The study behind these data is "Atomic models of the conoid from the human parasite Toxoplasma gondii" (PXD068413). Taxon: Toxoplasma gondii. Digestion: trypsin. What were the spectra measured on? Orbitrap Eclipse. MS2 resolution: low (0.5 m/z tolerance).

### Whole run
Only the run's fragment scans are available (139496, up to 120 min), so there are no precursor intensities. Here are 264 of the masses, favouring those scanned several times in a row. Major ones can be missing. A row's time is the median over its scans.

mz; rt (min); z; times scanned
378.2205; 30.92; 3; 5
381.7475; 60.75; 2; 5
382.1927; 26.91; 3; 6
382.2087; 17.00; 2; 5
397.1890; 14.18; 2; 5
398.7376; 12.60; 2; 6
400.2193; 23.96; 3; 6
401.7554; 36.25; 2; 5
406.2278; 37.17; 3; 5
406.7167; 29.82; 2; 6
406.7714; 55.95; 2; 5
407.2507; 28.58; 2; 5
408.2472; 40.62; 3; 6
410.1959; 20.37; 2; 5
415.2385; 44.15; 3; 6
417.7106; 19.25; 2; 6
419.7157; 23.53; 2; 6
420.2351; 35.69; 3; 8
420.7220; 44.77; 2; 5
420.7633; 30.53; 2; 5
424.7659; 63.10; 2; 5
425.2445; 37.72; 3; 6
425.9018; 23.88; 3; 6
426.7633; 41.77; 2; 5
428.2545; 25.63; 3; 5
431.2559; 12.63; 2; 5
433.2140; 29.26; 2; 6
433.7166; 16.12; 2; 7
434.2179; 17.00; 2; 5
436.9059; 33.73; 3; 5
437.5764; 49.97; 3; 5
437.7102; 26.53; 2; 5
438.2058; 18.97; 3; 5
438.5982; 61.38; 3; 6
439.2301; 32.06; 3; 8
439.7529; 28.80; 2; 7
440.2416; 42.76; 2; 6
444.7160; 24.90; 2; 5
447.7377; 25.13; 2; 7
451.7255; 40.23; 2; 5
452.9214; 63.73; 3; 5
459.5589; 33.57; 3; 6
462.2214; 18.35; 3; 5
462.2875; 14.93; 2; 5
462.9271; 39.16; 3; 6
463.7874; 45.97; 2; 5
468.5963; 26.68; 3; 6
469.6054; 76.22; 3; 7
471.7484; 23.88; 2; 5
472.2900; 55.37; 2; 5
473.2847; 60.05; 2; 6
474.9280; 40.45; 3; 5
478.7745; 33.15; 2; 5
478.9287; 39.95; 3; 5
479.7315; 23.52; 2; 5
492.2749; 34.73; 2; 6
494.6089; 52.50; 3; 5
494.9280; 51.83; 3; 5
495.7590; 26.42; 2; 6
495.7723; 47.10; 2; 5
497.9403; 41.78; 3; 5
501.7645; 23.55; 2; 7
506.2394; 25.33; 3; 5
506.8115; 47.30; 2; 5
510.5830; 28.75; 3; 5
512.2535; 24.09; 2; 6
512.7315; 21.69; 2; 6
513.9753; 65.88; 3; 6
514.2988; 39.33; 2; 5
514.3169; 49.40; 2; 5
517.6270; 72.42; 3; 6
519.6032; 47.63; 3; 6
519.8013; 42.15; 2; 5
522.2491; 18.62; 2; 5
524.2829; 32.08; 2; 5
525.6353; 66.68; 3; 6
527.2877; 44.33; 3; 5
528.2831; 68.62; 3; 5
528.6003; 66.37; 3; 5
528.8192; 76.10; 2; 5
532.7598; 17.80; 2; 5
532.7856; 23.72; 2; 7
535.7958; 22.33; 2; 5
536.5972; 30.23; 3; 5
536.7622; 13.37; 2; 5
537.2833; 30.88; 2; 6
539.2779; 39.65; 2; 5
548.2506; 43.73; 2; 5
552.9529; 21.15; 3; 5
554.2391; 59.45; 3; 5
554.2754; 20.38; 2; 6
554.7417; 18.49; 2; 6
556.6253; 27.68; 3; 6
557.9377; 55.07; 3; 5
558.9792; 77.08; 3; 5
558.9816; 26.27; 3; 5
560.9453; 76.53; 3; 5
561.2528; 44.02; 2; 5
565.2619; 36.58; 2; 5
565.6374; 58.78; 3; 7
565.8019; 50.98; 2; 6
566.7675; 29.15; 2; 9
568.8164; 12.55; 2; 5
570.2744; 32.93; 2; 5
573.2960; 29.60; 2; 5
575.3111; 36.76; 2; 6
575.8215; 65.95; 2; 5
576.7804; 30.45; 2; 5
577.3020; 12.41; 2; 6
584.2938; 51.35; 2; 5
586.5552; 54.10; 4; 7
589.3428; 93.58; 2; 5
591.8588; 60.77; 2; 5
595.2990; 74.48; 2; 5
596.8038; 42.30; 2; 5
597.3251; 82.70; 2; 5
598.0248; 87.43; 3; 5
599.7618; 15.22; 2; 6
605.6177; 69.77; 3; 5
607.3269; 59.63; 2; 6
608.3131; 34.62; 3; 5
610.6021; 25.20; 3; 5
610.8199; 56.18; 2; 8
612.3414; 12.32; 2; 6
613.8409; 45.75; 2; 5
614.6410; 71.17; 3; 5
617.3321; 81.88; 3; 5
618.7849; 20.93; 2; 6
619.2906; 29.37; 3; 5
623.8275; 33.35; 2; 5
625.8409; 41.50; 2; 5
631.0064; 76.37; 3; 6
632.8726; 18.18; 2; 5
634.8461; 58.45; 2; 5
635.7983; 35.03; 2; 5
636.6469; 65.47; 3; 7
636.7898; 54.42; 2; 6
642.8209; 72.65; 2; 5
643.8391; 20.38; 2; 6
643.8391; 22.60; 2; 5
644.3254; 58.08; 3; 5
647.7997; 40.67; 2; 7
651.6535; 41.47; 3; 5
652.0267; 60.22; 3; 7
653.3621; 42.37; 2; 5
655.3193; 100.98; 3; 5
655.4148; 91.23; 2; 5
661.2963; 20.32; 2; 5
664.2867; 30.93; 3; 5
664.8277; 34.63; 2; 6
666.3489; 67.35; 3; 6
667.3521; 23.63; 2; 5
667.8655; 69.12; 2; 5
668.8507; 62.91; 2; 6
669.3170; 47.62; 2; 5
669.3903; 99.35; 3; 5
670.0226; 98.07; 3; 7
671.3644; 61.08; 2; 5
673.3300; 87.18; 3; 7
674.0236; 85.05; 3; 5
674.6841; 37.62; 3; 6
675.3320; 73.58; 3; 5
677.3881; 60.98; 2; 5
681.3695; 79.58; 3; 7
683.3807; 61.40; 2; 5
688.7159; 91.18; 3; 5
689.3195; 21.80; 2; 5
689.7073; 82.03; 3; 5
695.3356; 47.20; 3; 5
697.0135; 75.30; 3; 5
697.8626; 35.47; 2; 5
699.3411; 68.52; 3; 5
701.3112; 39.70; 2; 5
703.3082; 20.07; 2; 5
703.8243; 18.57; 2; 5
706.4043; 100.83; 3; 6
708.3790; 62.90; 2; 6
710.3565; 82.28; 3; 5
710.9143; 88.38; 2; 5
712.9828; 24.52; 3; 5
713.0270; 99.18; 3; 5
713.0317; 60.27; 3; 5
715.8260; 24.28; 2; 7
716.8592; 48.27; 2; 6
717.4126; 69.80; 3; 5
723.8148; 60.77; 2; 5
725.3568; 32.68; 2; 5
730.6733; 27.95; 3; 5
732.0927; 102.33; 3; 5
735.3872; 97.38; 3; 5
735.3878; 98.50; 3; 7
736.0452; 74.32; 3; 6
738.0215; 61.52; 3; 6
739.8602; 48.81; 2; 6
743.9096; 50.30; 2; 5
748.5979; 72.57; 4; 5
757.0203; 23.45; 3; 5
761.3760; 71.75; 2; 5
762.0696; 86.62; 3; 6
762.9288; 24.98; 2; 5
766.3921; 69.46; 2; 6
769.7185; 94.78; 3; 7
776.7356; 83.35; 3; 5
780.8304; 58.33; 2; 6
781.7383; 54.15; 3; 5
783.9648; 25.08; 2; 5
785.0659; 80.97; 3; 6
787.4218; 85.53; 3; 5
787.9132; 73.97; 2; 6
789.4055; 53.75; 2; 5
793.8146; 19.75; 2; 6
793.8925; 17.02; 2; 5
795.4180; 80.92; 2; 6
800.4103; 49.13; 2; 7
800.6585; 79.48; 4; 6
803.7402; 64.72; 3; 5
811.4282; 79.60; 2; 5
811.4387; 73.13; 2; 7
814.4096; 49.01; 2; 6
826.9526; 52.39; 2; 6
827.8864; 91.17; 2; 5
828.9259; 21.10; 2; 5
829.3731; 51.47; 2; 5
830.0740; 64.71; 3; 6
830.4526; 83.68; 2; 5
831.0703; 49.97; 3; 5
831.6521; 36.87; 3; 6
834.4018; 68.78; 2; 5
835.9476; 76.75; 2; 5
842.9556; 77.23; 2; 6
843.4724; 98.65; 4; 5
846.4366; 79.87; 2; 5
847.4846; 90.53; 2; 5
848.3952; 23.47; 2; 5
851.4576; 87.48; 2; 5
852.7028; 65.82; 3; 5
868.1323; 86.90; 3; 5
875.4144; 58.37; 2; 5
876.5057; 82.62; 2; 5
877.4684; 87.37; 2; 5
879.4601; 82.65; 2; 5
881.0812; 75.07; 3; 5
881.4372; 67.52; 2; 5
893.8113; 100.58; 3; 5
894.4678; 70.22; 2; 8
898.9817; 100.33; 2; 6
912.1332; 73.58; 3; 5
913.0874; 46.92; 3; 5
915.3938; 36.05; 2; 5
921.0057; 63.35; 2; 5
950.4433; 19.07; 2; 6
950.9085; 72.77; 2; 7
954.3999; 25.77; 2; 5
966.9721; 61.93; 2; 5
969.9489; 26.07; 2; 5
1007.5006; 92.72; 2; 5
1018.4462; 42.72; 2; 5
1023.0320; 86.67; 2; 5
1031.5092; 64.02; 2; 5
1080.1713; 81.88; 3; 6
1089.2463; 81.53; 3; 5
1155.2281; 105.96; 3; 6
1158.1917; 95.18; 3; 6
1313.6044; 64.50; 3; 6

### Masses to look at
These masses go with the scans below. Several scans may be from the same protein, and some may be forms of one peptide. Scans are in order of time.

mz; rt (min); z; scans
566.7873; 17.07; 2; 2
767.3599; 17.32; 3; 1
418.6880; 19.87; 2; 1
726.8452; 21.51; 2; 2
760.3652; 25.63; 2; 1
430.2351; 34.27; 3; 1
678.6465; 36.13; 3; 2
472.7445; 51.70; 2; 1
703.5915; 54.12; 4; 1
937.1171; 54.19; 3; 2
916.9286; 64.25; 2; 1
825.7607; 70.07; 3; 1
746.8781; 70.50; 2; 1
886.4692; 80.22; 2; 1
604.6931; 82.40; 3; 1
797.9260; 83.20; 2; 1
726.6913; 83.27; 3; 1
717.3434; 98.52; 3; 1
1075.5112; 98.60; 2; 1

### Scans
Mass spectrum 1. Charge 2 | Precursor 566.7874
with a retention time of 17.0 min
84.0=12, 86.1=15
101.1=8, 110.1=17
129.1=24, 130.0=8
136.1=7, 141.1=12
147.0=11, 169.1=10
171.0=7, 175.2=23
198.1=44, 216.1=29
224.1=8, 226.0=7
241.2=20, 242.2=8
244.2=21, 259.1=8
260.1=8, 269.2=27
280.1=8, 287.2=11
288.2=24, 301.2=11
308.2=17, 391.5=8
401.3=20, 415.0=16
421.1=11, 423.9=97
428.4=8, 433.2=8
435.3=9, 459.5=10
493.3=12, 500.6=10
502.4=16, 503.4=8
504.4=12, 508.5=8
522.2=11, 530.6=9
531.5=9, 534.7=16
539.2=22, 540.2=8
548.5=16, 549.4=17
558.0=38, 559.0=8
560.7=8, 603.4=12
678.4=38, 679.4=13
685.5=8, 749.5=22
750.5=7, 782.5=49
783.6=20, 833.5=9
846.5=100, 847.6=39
Peak annotations:
| m/z | ion |
|---|---|
| 86.1 | Imm-L/I |
| 101.1 | a2 |
| 129.1 | b2 |
| 147.0 | y1 |
| 198.1 | b3-H2O |
| 216.1 | b3 |
| 244.2 | y2 |
| 259.1 | a4 |
| 269.2 | b4-H2O |
| 287.2 | b4 |
| 423.9 | y8++ |
| 504.4 | y4 |
| 558.0 | precursor-H2O++ |
| 678.4 | y6 |
| 679.4 | y6 M+1 |
| 749.5 | y7 |
| 750.5 | y7 M+1 |
| 846.5 | y8 |
| 847.6 | y8 M+1 |
Best candidate: AGSAPASSLM(ox)PK, almost certain
From: Dual specificity phosphatase, catalytic domain-containing protein (TGME49_221590, A0A125YN05)

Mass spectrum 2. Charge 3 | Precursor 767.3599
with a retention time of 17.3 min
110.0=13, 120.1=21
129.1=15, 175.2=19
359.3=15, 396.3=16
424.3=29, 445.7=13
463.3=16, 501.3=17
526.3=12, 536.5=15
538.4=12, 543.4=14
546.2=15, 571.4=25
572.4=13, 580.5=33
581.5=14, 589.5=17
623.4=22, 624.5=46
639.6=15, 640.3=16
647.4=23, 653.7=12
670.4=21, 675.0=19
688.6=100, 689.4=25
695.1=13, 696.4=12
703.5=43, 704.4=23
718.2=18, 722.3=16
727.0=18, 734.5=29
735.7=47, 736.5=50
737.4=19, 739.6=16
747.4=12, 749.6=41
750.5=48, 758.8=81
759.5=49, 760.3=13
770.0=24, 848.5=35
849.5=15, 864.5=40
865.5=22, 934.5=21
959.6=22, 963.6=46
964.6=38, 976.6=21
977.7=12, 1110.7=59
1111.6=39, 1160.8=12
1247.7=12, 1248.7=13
Peak annotations:
| m/z | ion |
|---|---|
| 110.0 | Imm-H |
| 120.1 | Imm-F |
| 175.2 | y1 |
| 359.3 | y3 |
| 543.4 | y5-NH3 |
| 580.5 | b11-H2O++ |
| 589.5 | b11++ |
| 647.4 | y6 |
| 718.2 | b6 or b13-H2O++ |
| 727.0 | b13++ |
| 734.5 | y7 |
| 848.5 | y8 |
| 849.5 | y8 M+1 |
| 959.6 | y9-NH3 |
| 976.6 | y9 |
| 977.7 | y9 M+1 |
Best candidate: LESNHHTVTASFQNSSNSPSR, almost certain
From: Dual specificity phosphatase, catalytic domain-containing protein (TGME49_221590, A0A125YN05)

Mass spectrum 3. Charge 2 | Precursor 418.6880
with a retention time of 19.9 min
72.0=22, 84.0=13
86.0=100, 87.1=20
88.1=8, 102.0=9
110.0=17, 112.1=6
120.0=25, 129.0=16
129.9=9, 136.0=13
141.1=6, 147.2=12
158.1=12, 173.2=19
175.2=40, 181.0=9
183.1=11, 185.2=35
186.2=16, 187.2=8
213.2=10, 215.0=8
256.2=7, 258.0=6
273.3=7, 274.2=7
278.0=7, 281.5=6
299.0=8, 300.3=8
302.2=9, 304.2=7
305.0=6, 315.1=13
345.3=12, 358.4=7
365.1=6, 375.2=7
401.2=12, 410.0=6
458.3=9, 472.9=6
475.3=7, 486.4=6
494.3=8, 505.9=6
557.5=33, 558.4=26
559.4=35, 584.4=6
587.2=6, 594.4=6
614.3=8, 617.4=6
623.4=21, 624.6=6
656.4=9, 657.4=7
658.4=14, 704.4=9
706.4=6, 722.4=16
Peak annotations: no ion series assigned
Best candidate: none found

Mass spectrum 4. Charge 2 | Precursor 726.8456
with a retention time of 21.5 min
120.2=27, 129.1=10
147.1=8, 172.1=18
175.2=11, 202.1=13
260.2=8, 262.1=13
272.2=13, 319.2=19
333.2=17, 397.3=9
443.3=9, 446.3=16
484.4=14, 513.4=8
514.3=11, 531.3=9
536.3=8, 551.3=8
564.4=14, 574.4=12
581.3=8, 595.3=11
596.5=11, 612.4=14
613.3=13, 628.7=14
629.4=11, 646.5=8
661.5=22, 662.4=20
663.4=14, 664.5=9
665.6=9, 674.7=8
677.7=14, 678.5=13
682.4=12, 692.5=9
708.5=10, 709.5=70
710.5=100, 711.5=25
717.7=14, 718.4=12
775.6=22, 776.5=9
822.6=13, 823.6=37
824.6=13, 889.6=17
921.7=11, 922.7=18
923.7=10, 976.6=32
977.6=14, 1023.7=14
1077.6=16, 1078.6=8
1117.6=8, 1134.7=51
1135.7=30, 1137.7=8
Peak annotations:
| m/z | ion |
|---|---|
| 120.2 | Imm-F |
| 172.1 | b2 |
| 175.2 | y1 |
| 262.1 | y2 |
| 319.2 | b3 |
| 333.2 | y3 |
| 446.3 | y4 |
| 536.3 | a6 |
| 564.4 | b6 |
| 574.4 | y5 |
| 661.5 | y6 |
| 775.6 | y7 |
| 776.5 | y7 M+1 |
| 889.6 | y8 |
| 976.6 | y9 |
| 977.6 | y9 M+1 |
| 1077.6 | y10 |
| 1078.6 | y10 M+1 |
| 1117.6 | y11-NH3 |
| 1134.7 | y11 |
| 1135.7 | y11 M+1 |
Best candidate: NGFGTSNNSQLASR, almost certain
From: Dual specificity phosphatase, catalytic domain-containing protein (TGME49_221590, A0A125YN05)

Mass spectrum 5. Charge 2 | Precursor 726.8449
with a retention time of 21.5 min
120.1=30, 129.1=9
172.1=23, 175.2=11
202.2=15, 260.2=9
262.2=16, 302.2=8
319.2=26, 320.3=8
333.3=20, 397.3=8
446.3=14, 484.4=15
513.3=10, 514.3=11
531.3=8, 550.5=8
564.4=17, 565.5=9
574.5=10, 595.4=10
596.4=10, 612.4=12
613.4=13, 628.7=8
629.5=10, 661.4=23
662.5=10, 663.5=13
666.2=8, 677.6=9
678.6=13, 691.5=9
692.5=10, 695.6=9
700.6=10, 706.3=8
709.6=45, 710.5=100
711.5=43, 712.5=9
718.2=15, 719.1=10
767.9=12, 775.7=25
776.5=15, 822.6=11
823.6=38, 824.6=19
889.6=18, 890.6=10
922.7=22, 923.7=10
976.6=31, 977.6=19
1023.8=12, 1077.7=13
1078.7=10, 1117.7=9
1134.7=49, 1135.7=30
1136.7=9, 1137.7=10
The same precursor as scan 4 and at about the same time. Shared peaks include scan 4's y4, y5, y6, y7, y8, y9, y10 and y11.
Peak annotations:
| m/z | ion |
|---|---|
| 120.1 | Imm-F |
| 172.1 | b2 |
| 175.2 | y1 |
| 262.2 | y2 |
| 302.2 | b3-NH3 |
| 319.2 | b3 |
| 333.3 | y3 |
| 446.3 | y4 |
| 564.4 | b6 |
| 574.5 | y5 |
| 661.4 | y6 |
| 662.5 | y6 M+1 |
| 718.2 | precursor-H2O++ |
| 775.7 | y7 |
| 776.5 | y7 M+1 |
| 889.6 | y8 |
| 890.6 | y8 M+1 |
| 976.6 | y9 |
| 977.6 | y9 M+1 |
| 1077.7 | y10 |
| 1078.7 | y10 M+1 |
| 1117.7 | y11-NH3 |
| 1134.7 | y11 |
| 1135.7 | y11 M+1 |
Best candidate: NGFGTSNNSQLASR, almost certain
From: Dual specificity phosphatase, catalytic domain-containing protein (TGME49_221590, A0A125YN05)

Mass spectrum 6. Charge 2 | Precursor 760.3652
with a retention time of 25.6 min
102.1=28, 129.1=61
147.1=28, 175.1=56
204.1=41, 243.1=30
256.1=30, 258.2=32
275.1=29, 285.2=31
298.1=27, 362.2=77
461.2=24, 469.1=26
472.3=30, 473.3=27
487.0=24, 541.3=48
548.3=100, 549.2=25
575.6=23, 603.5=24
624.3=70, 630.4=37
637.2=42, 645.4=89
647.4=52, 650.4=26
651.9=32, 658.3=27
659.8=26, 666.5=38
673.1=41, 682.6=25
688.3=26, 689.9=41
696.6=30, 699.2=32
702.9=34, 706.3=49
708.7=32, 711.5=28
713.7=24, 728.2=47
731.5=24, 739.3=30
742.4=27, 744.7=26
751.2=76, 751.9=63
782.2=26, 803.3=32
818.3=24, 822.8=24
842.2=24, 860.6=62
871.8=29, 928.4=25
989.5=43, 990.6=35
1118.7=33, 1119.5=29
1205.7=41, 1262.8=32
Peak annotations:
| m/z | ion |
|---|---|
| 129.1 | b2 |
| 147.1 | y1 |
| 204.1 | y2 |
| 258.2 | b3 |
| 275.1 | y3 |
| 362.2 | y4 |
| 461.2 | y5 |
| 548.3 | y6 |
| 549.2 | y6 M+1 |
| 603.5 | y13++ |
| 647.4 | y7 |
| 696.6 | y15++ |
| 751.2 | precursor-H2O++ |
| 803.3 | y9 |
| 860.6 | y10 |
| 989.5 | y11 |
| 990.6 | y11 M+1 |
| 1118.7 | y12 |
| 1119.5 | y12 M+1 |
| 1205.7 | y13 |
| 1262.8 | y14 |
Best candidate: GAEGSEEGGVVSVSAGK, almost certain
From: 5'-3' exoribonuclease, putative (TGME49_305780, S8EYJ2)

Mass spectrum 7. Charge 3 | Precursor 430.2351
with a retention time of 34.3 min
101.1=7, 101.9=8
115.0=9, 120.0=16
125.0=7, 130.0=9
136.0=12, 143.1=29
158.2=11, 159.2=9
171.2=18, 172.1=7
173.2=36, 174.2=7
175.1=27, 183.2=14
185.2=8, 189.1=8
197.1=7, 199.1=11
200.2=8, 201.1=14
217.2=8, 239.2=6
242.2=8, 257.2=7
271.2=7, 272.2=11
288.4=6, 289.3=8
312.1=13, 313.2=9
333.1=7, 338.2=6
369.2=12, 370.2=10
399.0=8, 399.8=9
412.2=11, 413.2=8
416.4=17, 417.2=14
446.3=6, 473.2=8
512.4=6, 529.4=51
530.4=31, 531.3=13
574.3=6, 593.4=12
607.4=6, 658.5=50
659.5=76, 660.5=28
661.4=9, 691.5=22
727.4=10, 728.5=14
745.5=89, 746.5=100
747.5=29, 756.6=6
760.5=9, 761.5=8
Peak annotations: no ion series assigned
Best candidate: unknown

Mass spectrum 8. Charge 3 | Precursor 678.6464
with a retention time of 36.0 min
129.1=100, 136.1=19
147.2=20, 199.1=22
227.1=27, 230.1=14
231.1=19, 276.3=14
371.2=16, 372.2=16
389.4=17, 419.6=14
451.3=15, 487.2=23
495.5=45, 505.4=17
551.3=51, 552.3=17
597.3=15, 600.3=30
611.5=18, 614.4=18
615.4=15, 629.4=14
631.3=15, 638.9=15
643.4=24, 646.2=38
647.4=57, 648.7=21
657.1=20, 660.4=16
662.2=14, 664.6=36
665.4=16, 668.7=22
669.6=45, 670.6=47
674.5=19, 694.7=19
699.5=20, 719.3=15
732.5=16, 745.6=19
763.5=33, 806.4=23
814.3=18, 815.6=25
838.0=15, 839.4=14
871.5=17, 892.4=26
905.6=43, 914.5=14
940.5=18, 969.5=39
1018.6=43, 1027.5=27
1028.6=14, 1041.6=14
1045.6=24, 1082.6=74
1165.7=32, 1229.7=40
Peak annotations:
| m/z | ion |
|---|---|
| 136.1 | Imm-Y |
| 276.3 | y4++ |
| 372.2 | b6++ |
| 451.3 | b4 |
| 495.5 | y8++ |
| 551.3 | y4 |
| 552.3 | y4 M+1 |
| 614.4 | b5 |
| 646.2 | y12++ |
| 647.4 | y5-NH3 |
| 763.5 | y6 |
| 814.3 | b7 |
| 871.5 | b8 |
| 892.4 | y7 |
| 940.5 | b9-H2O |
| 1027.5 | b10-H2O |
| 1028.6 | b10-H2O M+1 |
| 1045.6 | b10 |
Best candidate: IEAHYEAGSSPEVIDNM(ox)R, almost certain
From: Transmembrane protein (TGME49_222400, S8GJP5)

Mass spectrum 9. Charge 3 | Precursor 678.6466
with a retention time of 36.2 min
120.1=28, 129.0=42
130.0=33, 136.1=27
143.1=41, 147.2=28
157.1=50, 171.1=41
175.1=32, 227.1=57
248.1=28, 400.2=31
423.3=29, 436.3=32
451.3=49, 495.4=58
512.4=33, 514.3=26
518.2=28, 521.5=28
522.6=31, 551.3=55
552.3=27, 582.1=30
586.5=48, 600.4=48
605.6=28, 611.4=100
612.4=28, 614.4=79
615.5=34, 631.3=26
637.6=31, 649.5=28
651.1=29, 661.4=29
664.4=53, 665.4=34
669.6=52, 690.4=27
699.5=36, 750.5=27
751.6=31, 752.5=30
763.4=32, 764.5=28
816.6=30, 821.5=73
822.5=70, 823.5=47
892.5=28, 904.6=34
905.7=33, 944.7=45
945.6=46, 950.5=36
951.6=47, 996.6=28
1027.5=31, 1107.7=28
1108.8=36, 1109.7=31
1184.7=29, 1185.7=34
The same precursor as scan 8 and at about the same time. The peaks in common include that scan's b4, b5, y4, y6 and y7.
Peak annotations:
| m/z | ion |
|---|---|
| 136.1 | Imm-Y |
| 157.1 | y1-H2O |
| 175.1 | y1 |
| 423.3 | a4 |
| 436.3 | y3 |
| 451.3 | b4 |
| 514.3 | b10-H2O++ |
| 551.3 | y4 |
| 582.1 | y10++ |
| 614.4 | b5 |
| 615.5 | b5 M+1 |
| 664.4 | y5 |
| 763.4 | y6 |
| 892.5 | y7 |
Best candidate: IEAHYEAGSSPEVIDNM(ox)R, almost certain
From: Transmembrane protein (TGME49_222400, S8GJP5)

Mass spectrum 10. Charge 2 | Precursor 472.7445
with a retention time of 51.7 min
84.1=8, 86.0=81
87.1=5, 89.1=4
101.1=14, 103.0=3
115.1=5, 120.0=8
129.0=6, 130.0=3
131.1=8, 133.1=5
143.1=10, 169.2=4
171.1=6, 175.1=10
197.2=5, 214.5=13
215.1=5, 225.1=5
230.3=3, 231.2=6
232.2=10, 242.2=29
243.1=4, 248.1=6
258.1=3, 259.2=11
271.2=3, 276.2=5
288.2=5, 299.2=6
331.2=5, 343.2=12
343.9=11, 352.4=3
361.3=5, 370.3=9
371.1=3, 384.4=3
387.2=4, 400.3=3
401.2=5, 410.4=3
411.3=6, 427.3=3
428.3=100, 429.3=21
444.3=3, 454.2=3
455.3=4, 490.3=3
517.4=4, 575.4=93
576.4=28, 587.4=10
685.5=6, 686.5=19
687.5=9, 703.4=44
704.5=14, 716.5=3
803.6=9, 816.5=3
Peak annotations: no ion series assigned
Best candidate: no peptide assigned

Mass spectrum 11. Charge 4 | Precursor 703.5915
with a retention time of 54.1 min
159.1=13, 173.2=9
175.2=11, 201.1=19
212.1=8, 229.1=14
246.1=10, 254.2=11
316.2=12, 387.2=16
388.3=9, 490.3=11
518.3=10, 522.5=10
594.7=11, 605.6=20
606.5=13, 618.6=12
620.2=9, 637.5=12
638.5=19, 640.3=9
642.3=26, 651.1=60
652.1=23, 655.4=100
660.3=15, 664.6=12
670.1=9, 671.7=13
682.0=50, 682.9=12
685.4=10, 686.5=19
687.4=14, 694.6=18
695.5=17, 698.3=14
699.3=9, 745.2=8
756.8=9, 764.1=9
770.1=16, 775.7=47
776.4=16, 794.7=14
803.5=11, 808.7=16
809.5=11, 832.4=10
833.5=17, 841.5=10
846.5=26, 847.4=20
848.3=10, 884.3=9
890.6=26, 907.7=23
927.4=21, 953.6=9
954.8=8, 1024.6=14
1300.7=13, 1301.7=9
Peak annotations:
| m/z | ion |
|---|---|
| 159.1 | b2 |
| 175.2 | y1 |
| 254.2 | b3-H2O |
| 387.2 | b4 |
| 651.1 | y12++ |
| 660.3 | y6 |
| 686.5 | y13++ |
| 775.7 | y23+++ or y7 |
| 808.7 | y24+++ |
| 846.5 | y8 |
| 1300.7 | y12 |
| 1301.7 | y12 M+1 |
Best candidate: ASLDVGASSLHSSLLAPNNEADSHSSSR at M+2, highly likely
From: Transmembrane protein (TGME49_222400, S8GJP5)

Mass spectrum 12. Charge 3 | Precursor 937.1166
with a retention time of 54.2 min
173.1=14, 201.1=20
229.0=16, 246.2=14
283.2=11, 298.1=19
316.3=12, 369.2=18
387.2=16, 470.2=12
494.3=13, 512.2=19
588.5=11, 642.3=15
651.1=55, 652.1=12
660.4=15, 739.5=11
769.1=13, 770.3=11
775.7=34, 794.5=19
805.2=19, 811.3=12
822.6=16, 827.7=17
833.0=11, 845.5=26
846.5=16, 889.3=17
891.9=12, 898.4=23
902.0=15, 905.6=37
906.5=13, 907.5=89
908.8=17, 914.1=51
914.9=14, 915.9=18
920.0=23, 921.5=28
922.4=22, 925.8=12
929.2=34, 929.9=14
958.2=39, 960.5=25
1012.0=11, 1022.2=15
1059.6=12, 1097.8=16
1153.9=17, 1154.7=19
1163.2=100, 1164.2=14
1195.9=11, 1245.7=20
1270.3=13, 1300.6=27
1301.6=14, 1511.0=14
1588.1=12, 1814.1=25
Peak annotations:
| m/z | ion |
|---|---|
| 369.2 | b4-H2O |
| 387.2 | b4 |
| 642.3 | y6-H2O |
| 651.1 | y12++ |
| 660.4 | y6 |
| 775.7 | y23+++ |
| 907.5 | y27-H2O+++ |
| 1300.6 | y12 |
| 1301.6 | y12 M+1 |
Best candidate: ASLDVGASSLHSSLLAPNNEADSHSSSR, about even
From: Transmembrane protein (TGME49_222400, S8GJP5), if the peptide is right

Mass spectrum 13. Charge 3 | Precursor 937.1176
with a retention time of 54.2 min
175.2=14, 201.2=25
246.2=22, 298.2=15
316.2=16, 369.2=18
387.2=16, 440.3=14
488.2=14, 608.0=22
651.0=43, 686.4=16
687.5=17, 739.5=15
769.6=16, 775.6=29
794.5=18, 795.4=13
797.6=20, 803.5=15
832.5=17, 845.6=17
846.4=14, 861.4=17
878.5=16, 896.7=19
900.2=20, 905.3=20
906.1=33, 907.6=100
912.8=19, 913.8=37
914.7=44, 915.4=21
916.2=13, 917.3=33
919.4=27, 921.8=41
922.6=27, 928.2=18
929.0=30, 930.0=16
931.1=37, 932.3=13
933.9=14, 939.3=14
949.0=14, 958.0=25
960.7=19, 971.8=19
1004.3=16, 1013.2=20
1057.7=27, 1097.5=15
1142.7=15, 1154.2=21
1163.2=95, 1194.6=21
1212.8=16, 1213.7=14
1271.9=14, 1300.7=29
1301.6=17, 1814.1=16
Peak annotations:
| m/z | ion |
|---|---|
| 175.2 | y1 |
| 369.2 | b4-H2O |
| 387.2 | b4 |
| 488.2 | y9++ |
| 651.0 | y12++ |
| 686.4 | y13++ |
| 775.6 | y23+++ or y7 |
| 861.4 | b18++ |
| 907.6 | y27-H2O+++ |
| 913.8 | y27+++ |
| 931.1 | precursor-H2O+++ |
| 1097.5 | a12 |
| 1194.6 | b13-H2O |
| 1300.7 | y12 |
| 1301.6 | y12 M+1 |
Best candidate: ASLDVGASSLHSSLLAPNNEADSHSSSR, highly likely
From: Transmembrane protein (TGME49_222400, S8GJP5)

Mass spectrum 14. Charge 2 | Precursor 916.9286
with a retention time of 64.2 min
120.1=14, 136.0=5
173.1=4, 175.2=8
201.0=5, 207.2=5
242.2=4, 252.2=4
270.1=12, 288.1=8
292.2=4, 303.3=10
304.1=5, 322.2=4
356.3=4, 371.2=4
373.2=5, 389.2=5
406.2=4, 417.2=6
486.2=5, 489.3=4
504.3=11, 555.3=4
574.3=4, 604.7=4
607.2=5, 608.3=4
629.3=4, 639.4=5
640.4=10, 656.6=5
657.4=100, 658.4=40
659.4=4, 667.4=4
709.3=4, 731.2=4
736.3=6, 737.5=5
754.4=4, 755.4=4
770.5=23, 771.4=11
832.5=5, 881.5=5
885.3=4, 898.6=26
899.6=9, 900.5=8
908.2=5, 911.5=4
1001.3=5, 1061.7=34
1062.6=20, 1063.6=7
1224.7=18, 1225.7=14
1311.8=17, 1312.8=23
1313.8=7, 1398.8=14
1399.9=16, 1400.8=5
Peak annotations:
| m/z | ion |
|---|---|
| 120.1 | Imm-F |
| 136.0 | Imm-Y |
| 173.1 | a2 |
| 175.2 | y1 |
| 201.0 | b2 |
| 270.1 | b3-H2O |
| 288.1 | b3 |
| 303.3 | y3 |
| 417.2 | b4-H2O |
| 489.3 | y5 |
| 504.3 | b5-H2O |
| 639.4 | y7-H2O |
| 640.4 | y7-NH3 |
| 656.6 | y12++ |
| 657.4 | y7 |
| 658.4 | y7 M+1 |
| 754.4 | b7-H2O |
| 770.5 | y8 |
| 771.4 | y8 M+1 |
| 881.5 | y9-NH3 |
| 898.6 | y9 |
| 899.6 | y9 M+1 |
| 908.2 | precursor-H2O++ |
| 1061.7 | y10 |
| 1062.6 | y10 M+1 |
| 1063.6 | b9 |
| 1224.7 | y11 |
| 1225.7 | y11 M+1 |
| 1311.8 | y12 |
| 1398.8 | y13 |
| 1399.9 | y13 M+1 |
Best candidate: EASFSSYYQIPAGEGAR, almost certain
From: Transmembrane protein (TGME49_222400, S8GJP5)

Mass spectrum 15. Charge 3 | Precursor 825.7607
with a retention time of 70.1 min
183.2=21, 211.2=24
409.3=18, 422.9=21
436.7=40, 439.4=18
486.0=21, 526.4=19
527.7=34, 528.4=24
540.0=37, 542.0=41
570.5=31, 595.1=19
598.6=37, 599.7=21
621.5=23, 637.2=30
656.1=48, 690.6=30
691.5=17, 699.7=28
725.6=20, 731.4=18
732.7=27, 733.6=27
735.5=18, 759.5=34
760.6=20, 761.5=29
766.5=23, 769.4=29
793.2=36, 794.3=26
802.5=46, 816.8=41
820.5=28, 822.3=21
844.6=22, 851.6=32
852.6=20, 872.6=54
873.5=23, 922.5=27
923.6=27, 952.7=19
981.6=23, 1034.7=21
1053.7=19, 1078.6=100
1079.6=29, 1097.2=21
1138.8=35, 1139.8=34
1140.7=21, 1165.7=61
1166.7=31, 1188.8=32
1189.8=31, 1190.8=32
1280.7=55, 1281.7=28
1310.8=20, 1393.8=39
Peak annotations:
| m/z | ion |
|---|---|
| 409.3 | y3 |
| 436.7 | b8++ |
| 528.4 | b15+++ |
| 540.0 | y9++ |
| 542.0 | b10++ |
| 598.6 | b11++ |
| 621.5 | b6 |
| 656.1 | b12++ |
| 690.6 | b13-H2O++ |
| 699.7 | b13++ |
| 731.4 | y19+++ |
| 735.5 | b7 |
| 766.5 | y6 |
| 769.4 | y20+++ |
| 802.5 | y14++ |
| 844.6 | a8 |
| 872.6 | b8 |
| 873.5 | b8 M+1 |
| 981.6 | y8 |
| 1078.6 | y9 |
| 1079.6 | y9 M+1 |
| 1165.7 | y10 |
| 1166.7 | y10 M+1 |
| 1280.7 | y11 |
| 1281.7 | y11 M+1 |
| 1310.8 | b12 |
| 1393.8 | y12 |
Best candidate: LGISHINHPLLDSPSQELDFSR, almost certain
From: Dual specificity phosphatase, catalytic domain-containing protein (TGME49_221590, A0A125YN05)

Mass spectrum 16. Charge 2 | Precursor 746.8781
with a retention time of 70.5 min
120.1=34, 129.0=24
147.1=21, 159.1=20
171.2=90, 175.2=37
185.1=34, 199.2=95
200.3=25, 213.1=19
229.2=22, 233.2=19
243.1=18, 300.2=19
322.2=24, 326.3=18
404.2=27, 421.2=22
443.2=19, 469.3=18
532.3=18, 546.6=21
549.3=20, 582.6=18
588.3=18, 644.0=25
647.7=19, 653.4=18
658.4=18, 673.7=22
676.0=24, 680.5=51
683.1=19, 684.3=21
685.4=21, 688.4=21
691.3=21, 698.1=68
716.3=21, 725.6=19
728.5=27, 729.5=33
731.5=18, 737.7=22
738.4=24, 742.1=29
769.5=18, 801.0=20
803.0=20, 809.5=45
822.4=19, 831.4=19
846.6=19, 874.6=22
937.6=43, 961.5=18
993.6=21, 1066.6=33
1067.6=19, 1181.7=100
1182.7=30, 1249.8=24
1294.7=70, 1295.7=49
Peak annotations:
| m/z | ion |
|---|---|
| 120.1 | Imm-F |
| 171.2 | a2 |
| 175.2 | y1 |
| 199.2 | b2 |
| 322.2 | y2 |
| 469.3 | y7++ |
| 549.3 | y4 |
| 680.5 | y5 |
| 684.3 | b6 |
| 809.5 | y6 |
| 937.6 | y7 |
| 1066.6 | y8 |
| 1067.6 | y8 M+1 |
| 1181.7 | y9 |
| 1182.7 | y9 M+1 |
| 1294.7 | y10 |
| 1295.7 | y10 M+1 |
Best candidate: VVIDEQEMQVFR, almost certain
From: 20 kDa chaperonin, chloroplastic (TGME49_263530, A0A125YNE4)

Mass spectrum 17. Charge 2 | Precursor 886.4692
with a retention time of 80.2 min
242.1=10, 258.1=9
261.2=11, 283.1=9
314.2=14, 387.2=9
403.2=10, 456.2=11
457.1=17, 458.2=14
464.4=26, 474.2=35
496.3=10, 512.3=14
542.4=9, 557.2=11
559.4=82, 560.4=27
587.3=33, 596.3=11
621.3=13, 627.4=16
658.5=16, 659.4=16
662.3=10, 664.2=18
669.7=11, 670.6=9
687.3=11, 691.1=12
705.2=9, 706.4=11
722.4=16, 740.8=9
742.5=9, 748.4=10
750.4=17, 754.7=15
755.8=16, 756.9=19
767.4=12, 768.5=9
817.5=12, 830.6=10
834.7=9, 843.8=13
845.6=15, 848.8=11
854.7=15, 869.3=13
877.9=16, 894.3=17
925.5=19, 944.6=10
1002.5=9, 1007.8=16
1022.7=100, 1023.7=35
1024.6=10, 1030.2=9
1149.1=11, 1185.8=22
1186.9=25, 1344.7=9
Peak annotations:
| m/z | ion |
|---|---|
| 258.1 | b2 |
| 456.2 | b4-H2O |
| 474.2 | b4 |
| 542.4 | y5-NH3 |
| 559.4 | y5 |
| 560.4 | y5 M+1 |
| 587.3 | b5 |
| 658.5 | y6 |
| 722.4 | a6 |
| 750.4 | b6 |
| 925.5 | y9 |
| 1022.7 | y10 |
| 1023.7 | y10 M+1 |
| 1185.8 | y11 |
Best candidate: C(cam)PTDIYPPGLVPTLTK, almost certain
From: Dual specificity phosphatase, catalytic domain-containing protein (TGME49_221590, A0A125YN05)

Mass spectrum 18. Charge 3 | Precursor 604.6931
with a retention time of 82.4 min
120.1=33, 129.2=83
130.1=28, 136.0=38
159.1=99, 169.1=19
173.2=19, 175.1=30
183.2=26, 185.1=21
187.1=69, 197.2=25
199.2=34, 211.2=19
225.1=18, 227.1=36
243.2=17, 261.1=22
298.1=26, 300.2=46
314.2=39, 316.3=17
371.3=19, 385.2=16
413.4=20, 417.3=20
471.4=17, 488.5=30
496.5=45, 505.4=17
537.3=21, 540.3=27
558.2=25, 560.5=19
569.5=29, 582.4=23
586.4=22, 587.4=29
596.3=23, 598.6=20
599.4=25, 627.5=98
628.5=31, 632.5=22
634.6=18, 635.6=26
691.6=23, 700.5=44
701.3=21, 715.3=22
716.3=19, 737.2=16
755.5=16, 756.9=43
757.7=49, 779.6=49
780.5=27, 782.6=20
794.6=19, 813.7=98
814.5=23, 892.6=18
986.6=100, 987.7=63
Peak annotations:
| m/z | ion |
|---|---|
| 136.0 | Imm-Y |
| 159.1 | a2 |
| 169.1 | b2-H2O |
| 175.1 | y1 |
| 187.1 | b2 |
| 300.2 | b3 |
| 314.2 | y5++ |
| 417.3 | y3 |
| 627.5 | y5 |
| 628.5 | y5 M+1 |
| 700.5 | y12++ |
| 756.9 | y13++ |
| 813.7 | y14++ |
| 986.6 | y8 |
| 987.7 | y8 M+1 |
Best candidate: SVLLEGVKPYVPILER, almost certain
From: 5'-3' exoribonuclease, putative (TGME49_305780, S8EYJ2)

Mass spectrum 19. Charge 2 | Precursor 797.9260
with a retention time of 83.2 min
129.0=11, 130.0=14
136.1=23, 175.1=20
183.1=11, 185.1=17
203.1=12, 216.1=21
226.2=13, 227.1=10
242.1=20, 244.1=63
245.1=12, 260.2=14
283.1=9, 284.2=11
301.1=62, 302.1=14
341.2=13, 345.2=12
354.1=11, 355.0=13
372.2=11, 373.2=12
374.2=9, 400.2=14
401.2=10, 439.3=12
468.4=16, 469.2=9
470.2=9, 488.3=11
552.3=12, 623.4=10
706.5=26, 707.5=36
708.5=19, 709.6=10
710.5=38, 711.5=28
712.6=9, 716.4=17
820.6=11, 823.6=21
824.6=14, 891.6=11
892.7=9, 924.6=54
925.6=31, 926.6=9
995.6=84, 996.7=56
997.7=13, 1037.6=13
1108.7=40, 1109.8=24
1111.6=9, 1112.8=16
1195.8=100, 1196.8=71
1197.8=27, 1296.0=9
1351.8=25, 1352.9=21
Peak annotations:
| m/z | ion |
|---|---|
| 136.1 | Imm-Y |
| 175.1 | y1 |
| 216.1 | a2 |
| 226.2 | b2-H2O |
| 244.1 | b2 |
| 283.1 | b3-H2O |
| 284.2 | b3-NH3 |
| 301.1 | b3 |
| 372.2 | a4 |
| 400.2 | b4 |
| 439.3 | y3 |
| 552.3 | y4 |
| 623.4 | y5 |
| 710.5 | y6 |
| 823.6 | y7 |
| 824.6 | y7 M+1 |
| 924.6 | y8 |
| 925.6 | y8 M+1 |
| 995.6 | y9 |
| 996.7 | y9 M+1 |
| 1108.7 | y10 |
| 1109.8 | y10 M+1 |
| 1195.8 | y11 |
| 1196.8 | y11 M+1 |
| 1351.8 | y13 |
| 1352.9 | y13 M+1 |
Best candidate: NEGVSLATLSALYTR, almost certain
From: Transmembrane protein (TGME49_222400, S8GJP5)

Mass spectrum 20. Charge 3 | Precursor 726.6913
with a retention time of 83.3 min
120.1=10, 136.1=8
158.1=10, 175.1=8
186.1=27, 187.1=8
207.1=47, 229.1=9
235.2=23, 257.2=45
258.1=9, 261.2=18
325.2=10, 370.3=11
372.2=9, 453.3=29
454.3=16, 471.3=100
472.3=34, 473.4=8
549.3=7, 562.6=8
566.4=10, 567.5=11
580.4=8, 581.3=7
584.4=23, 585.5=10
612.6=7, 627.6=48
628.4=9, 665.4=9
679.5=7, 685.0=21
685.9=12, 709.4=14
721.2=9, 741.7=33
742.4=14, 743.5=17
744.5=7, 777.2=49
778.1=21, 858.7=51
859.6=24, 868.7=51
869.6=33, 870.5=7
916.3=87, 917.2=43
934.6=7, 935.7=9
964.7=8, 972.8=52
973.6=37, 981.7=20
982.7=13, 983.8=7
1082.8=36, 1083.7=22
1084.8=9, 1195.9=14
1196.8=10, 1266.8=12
Peak annotations: no ion series assigned
Best candidate: unassigned

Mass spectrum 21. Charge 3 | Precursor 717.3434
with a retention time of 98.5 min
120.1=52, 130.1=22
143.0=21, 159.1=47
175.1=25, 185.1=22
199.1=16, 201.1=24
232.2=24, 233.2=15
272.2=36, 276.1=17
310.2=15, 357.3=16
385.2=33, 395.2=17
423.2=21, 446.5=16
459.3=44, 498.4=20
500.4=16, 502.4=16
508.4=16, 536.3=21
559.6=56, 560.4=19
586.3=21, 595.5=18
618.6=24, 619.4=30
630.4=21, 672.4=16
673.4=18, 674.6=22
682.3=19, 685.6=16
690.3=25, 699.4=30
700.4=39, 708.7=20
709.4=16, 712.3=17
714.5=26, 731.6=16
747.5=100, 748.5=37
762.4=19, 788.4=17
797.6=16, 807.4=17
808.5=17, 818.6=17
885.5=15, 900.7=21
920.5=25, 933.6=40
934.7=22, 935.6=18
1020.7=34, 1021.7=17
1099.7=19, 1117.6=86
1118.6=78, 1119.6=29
Peak annotations:
| m/z | ion |
|---|---|
| 120.1 | Imm-F |
| 143.0 | b2 |
| 159.1 | Imm-W |
| 175.1 | y1 |
| 232.2 | y2 |
| 272.2 | b3 |
| 310.2 | y5++ |
| 357.3 | a4 |
| 385.2 | b4 |
| 459.3 | y4 |
| 498.4 | b5 |
| 508.4 | b9-H2O++ |
| 559.6 | y10++ |
| 619.4 | y5 |
| 672.4 | y6-H2O |
| 673.4 | y6-NH3 |
| 690.3 | y6 |
| 747.5 | y7 |
| 748.5 | y7 M+1 |
| 920.5 | b8 |
| 933.6 | y8 |
| 934.7 | y8 M+1 |
| 1020.7 | y9 |
| 1021.7 | y9 M+1 |
| 1117.6 | y10 |
Best candidate: AAELIDC(cam)FLPSWGAC(cam)QVGR, almost certain
From: Transmembrane protein (TGME49_222400, S8GJP5)

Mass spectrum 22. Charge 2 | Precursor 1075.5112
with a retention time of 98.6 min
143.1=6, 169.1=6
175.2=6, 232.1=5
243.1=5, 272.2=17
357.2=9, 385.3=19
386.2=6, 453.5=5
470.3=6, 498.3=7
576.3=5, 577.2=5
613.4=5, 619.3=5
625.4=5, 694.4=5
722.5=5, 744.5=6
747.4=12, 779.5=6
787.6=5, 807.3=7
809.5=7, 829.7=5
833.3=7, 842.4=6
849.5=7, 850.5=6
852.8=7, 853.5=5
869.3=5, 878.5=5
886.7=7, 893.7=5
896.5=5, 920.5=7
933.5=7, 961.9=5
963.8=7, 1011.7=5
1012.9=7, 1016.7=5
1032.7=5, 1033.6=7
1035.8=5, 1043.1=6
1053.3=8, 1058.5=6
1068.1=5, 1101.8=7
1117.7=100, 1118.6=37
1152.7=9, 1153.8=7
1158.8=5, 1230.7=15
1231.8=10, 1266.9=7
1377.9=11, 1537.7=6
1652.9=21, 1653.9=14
The same neutral mass as scan 21, in a different charge state and at about the same time. Shared peaks include scan 21's b5, b8, y1, y2, y5, y7, y8 and y10.
Peak annotations:
| m/z | ion |
|---|---|
| 143.1 | b2 |
| 175.2 | y1 |
| 232.1 | y2 |
| 272.2 | b3 |
| 357.2 | a4 |
| 385.3 | b4 |
| 386.2 | b4 M+1 |
| 498.3 | b5 |
| 613.4 | b6 |
| 619.3 | y5 |
| 747.4 | y7 |
| 920.5 | b8 |
| 933.5 | y8 |
| 1033.6 | b9 |
| 1117.7 | y10 |
| 1118.6 | y10 M+1 |
| 1230.7 | y11 |
| 1231.8 | y11 M+1 |
| 1377.9 | y12 |
| 1537.7 | y13 |
| 1652.9 | y14 |
| 1653.9 | y14 M+1 |
Best candidate: AAELIDC(cam)FLPSWGAC(cam)QVGR, almost certain
From: Transmembrane protein (TGME49_222400, S8GJP5)

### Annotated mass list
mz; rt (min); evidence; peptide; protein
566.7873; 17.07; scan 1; AGSAPASSLM(ox)PK; Dual specificity phosphatase, catalytic domain-containing protein (A0A125YN05)
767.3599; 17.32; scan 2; LESNHHTVTASFQNSSNSPSR; Dual specificity phosphatase, catalytic domain-containing protein (A0A125YN05)
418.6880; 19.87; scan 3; no label; -
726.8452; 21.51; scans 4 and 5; NGFGTSNNSQLASR; Dual specificity phosphatase, catalytic domain-containing protein (A0A125YN05)
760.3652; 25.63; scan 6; GAEGSEEGGVVSVSAGK; 5'-3' exoribonuclease, putative (S8EYJ2)
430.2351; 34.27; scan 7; no label; -
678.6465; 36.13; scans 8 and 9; IEAHYEAGSSPEVIDNM(ox)R; Transmembrane protein (S8GJP5)
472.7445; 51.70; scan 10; no label; -
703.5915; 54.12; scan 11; ASLDVGASSLHSSLLAPNNEADSHSSSR at M+2; Transmembrane protein (S8GJP5)
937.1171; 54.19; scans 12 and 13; ASLDVGASSLHSSLLAPNNEADSHSSSR; Transmembrane protein (S8GJP5)
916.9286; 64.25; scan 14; EASFSSYYQIPAGEGAR; Transmembrane protein (S8GJP5)
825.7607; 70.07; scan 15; LGISHINHPLLDSPSQELDFSR; Dual specificity phosphatase, catalytic domain-containing protein (A0A125YN05)
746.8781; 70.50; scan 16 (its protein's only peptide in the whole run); VVIDEQEMQVFR; 20 kDa chaperonin, chloroplastic (A0A125YNE4) (rests on one peptide)
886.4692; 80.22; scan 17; C(cam)PTDIYPPGLVPTLTK; Dual specificity phosphatase, catalytic domain-containing protein (A0A125YN05)
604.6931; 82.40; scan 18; SVLLEGVKPYVPILER; 5'-3' exoribonuclease, putative (S8EYJ2)
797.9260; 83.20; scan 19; NEGVSLATLSALYTR; Transmembrane protein (S8GJP5)
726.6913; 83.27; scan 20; no label; -
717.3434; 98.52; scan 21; AAELIDC(cam)FLPSWGAC(cam)QVGR; Transmembrane protein (S8GJP5)
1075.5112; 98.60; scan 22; AAELIDC(cam)FLPSWGAC(cam)QVGR; Transmembrane protein (S8GJP5)

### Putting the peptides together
- Scans 1, 2, 4, 5, 15 and 17: 5 peptides of Dual specificity phosphatase, catalytic domain-containing protein (TGME49_221590, A0A125YN05). These scans cover residues 44-57, 115-142, 188-209 and 279-299 of its 356 residues.
- Scans 6 and 18: 2 peptides of 5'-3' exoribonuclease, putative (TGME49_305780, S8EYJ2). These scans cover residues 618-634 and 996-1011 of its 1239 residues.
- Scans 8, 9, 11, 13, 14, 19, 21 and 22: 5 peptides of Transmembrane protein (TGME49_222400, S8GJP5). These scans cover residues 216-233, 289-303, 354-381, 446-464 and 520-536 of its 627 residues. Scan 12 may belong here too.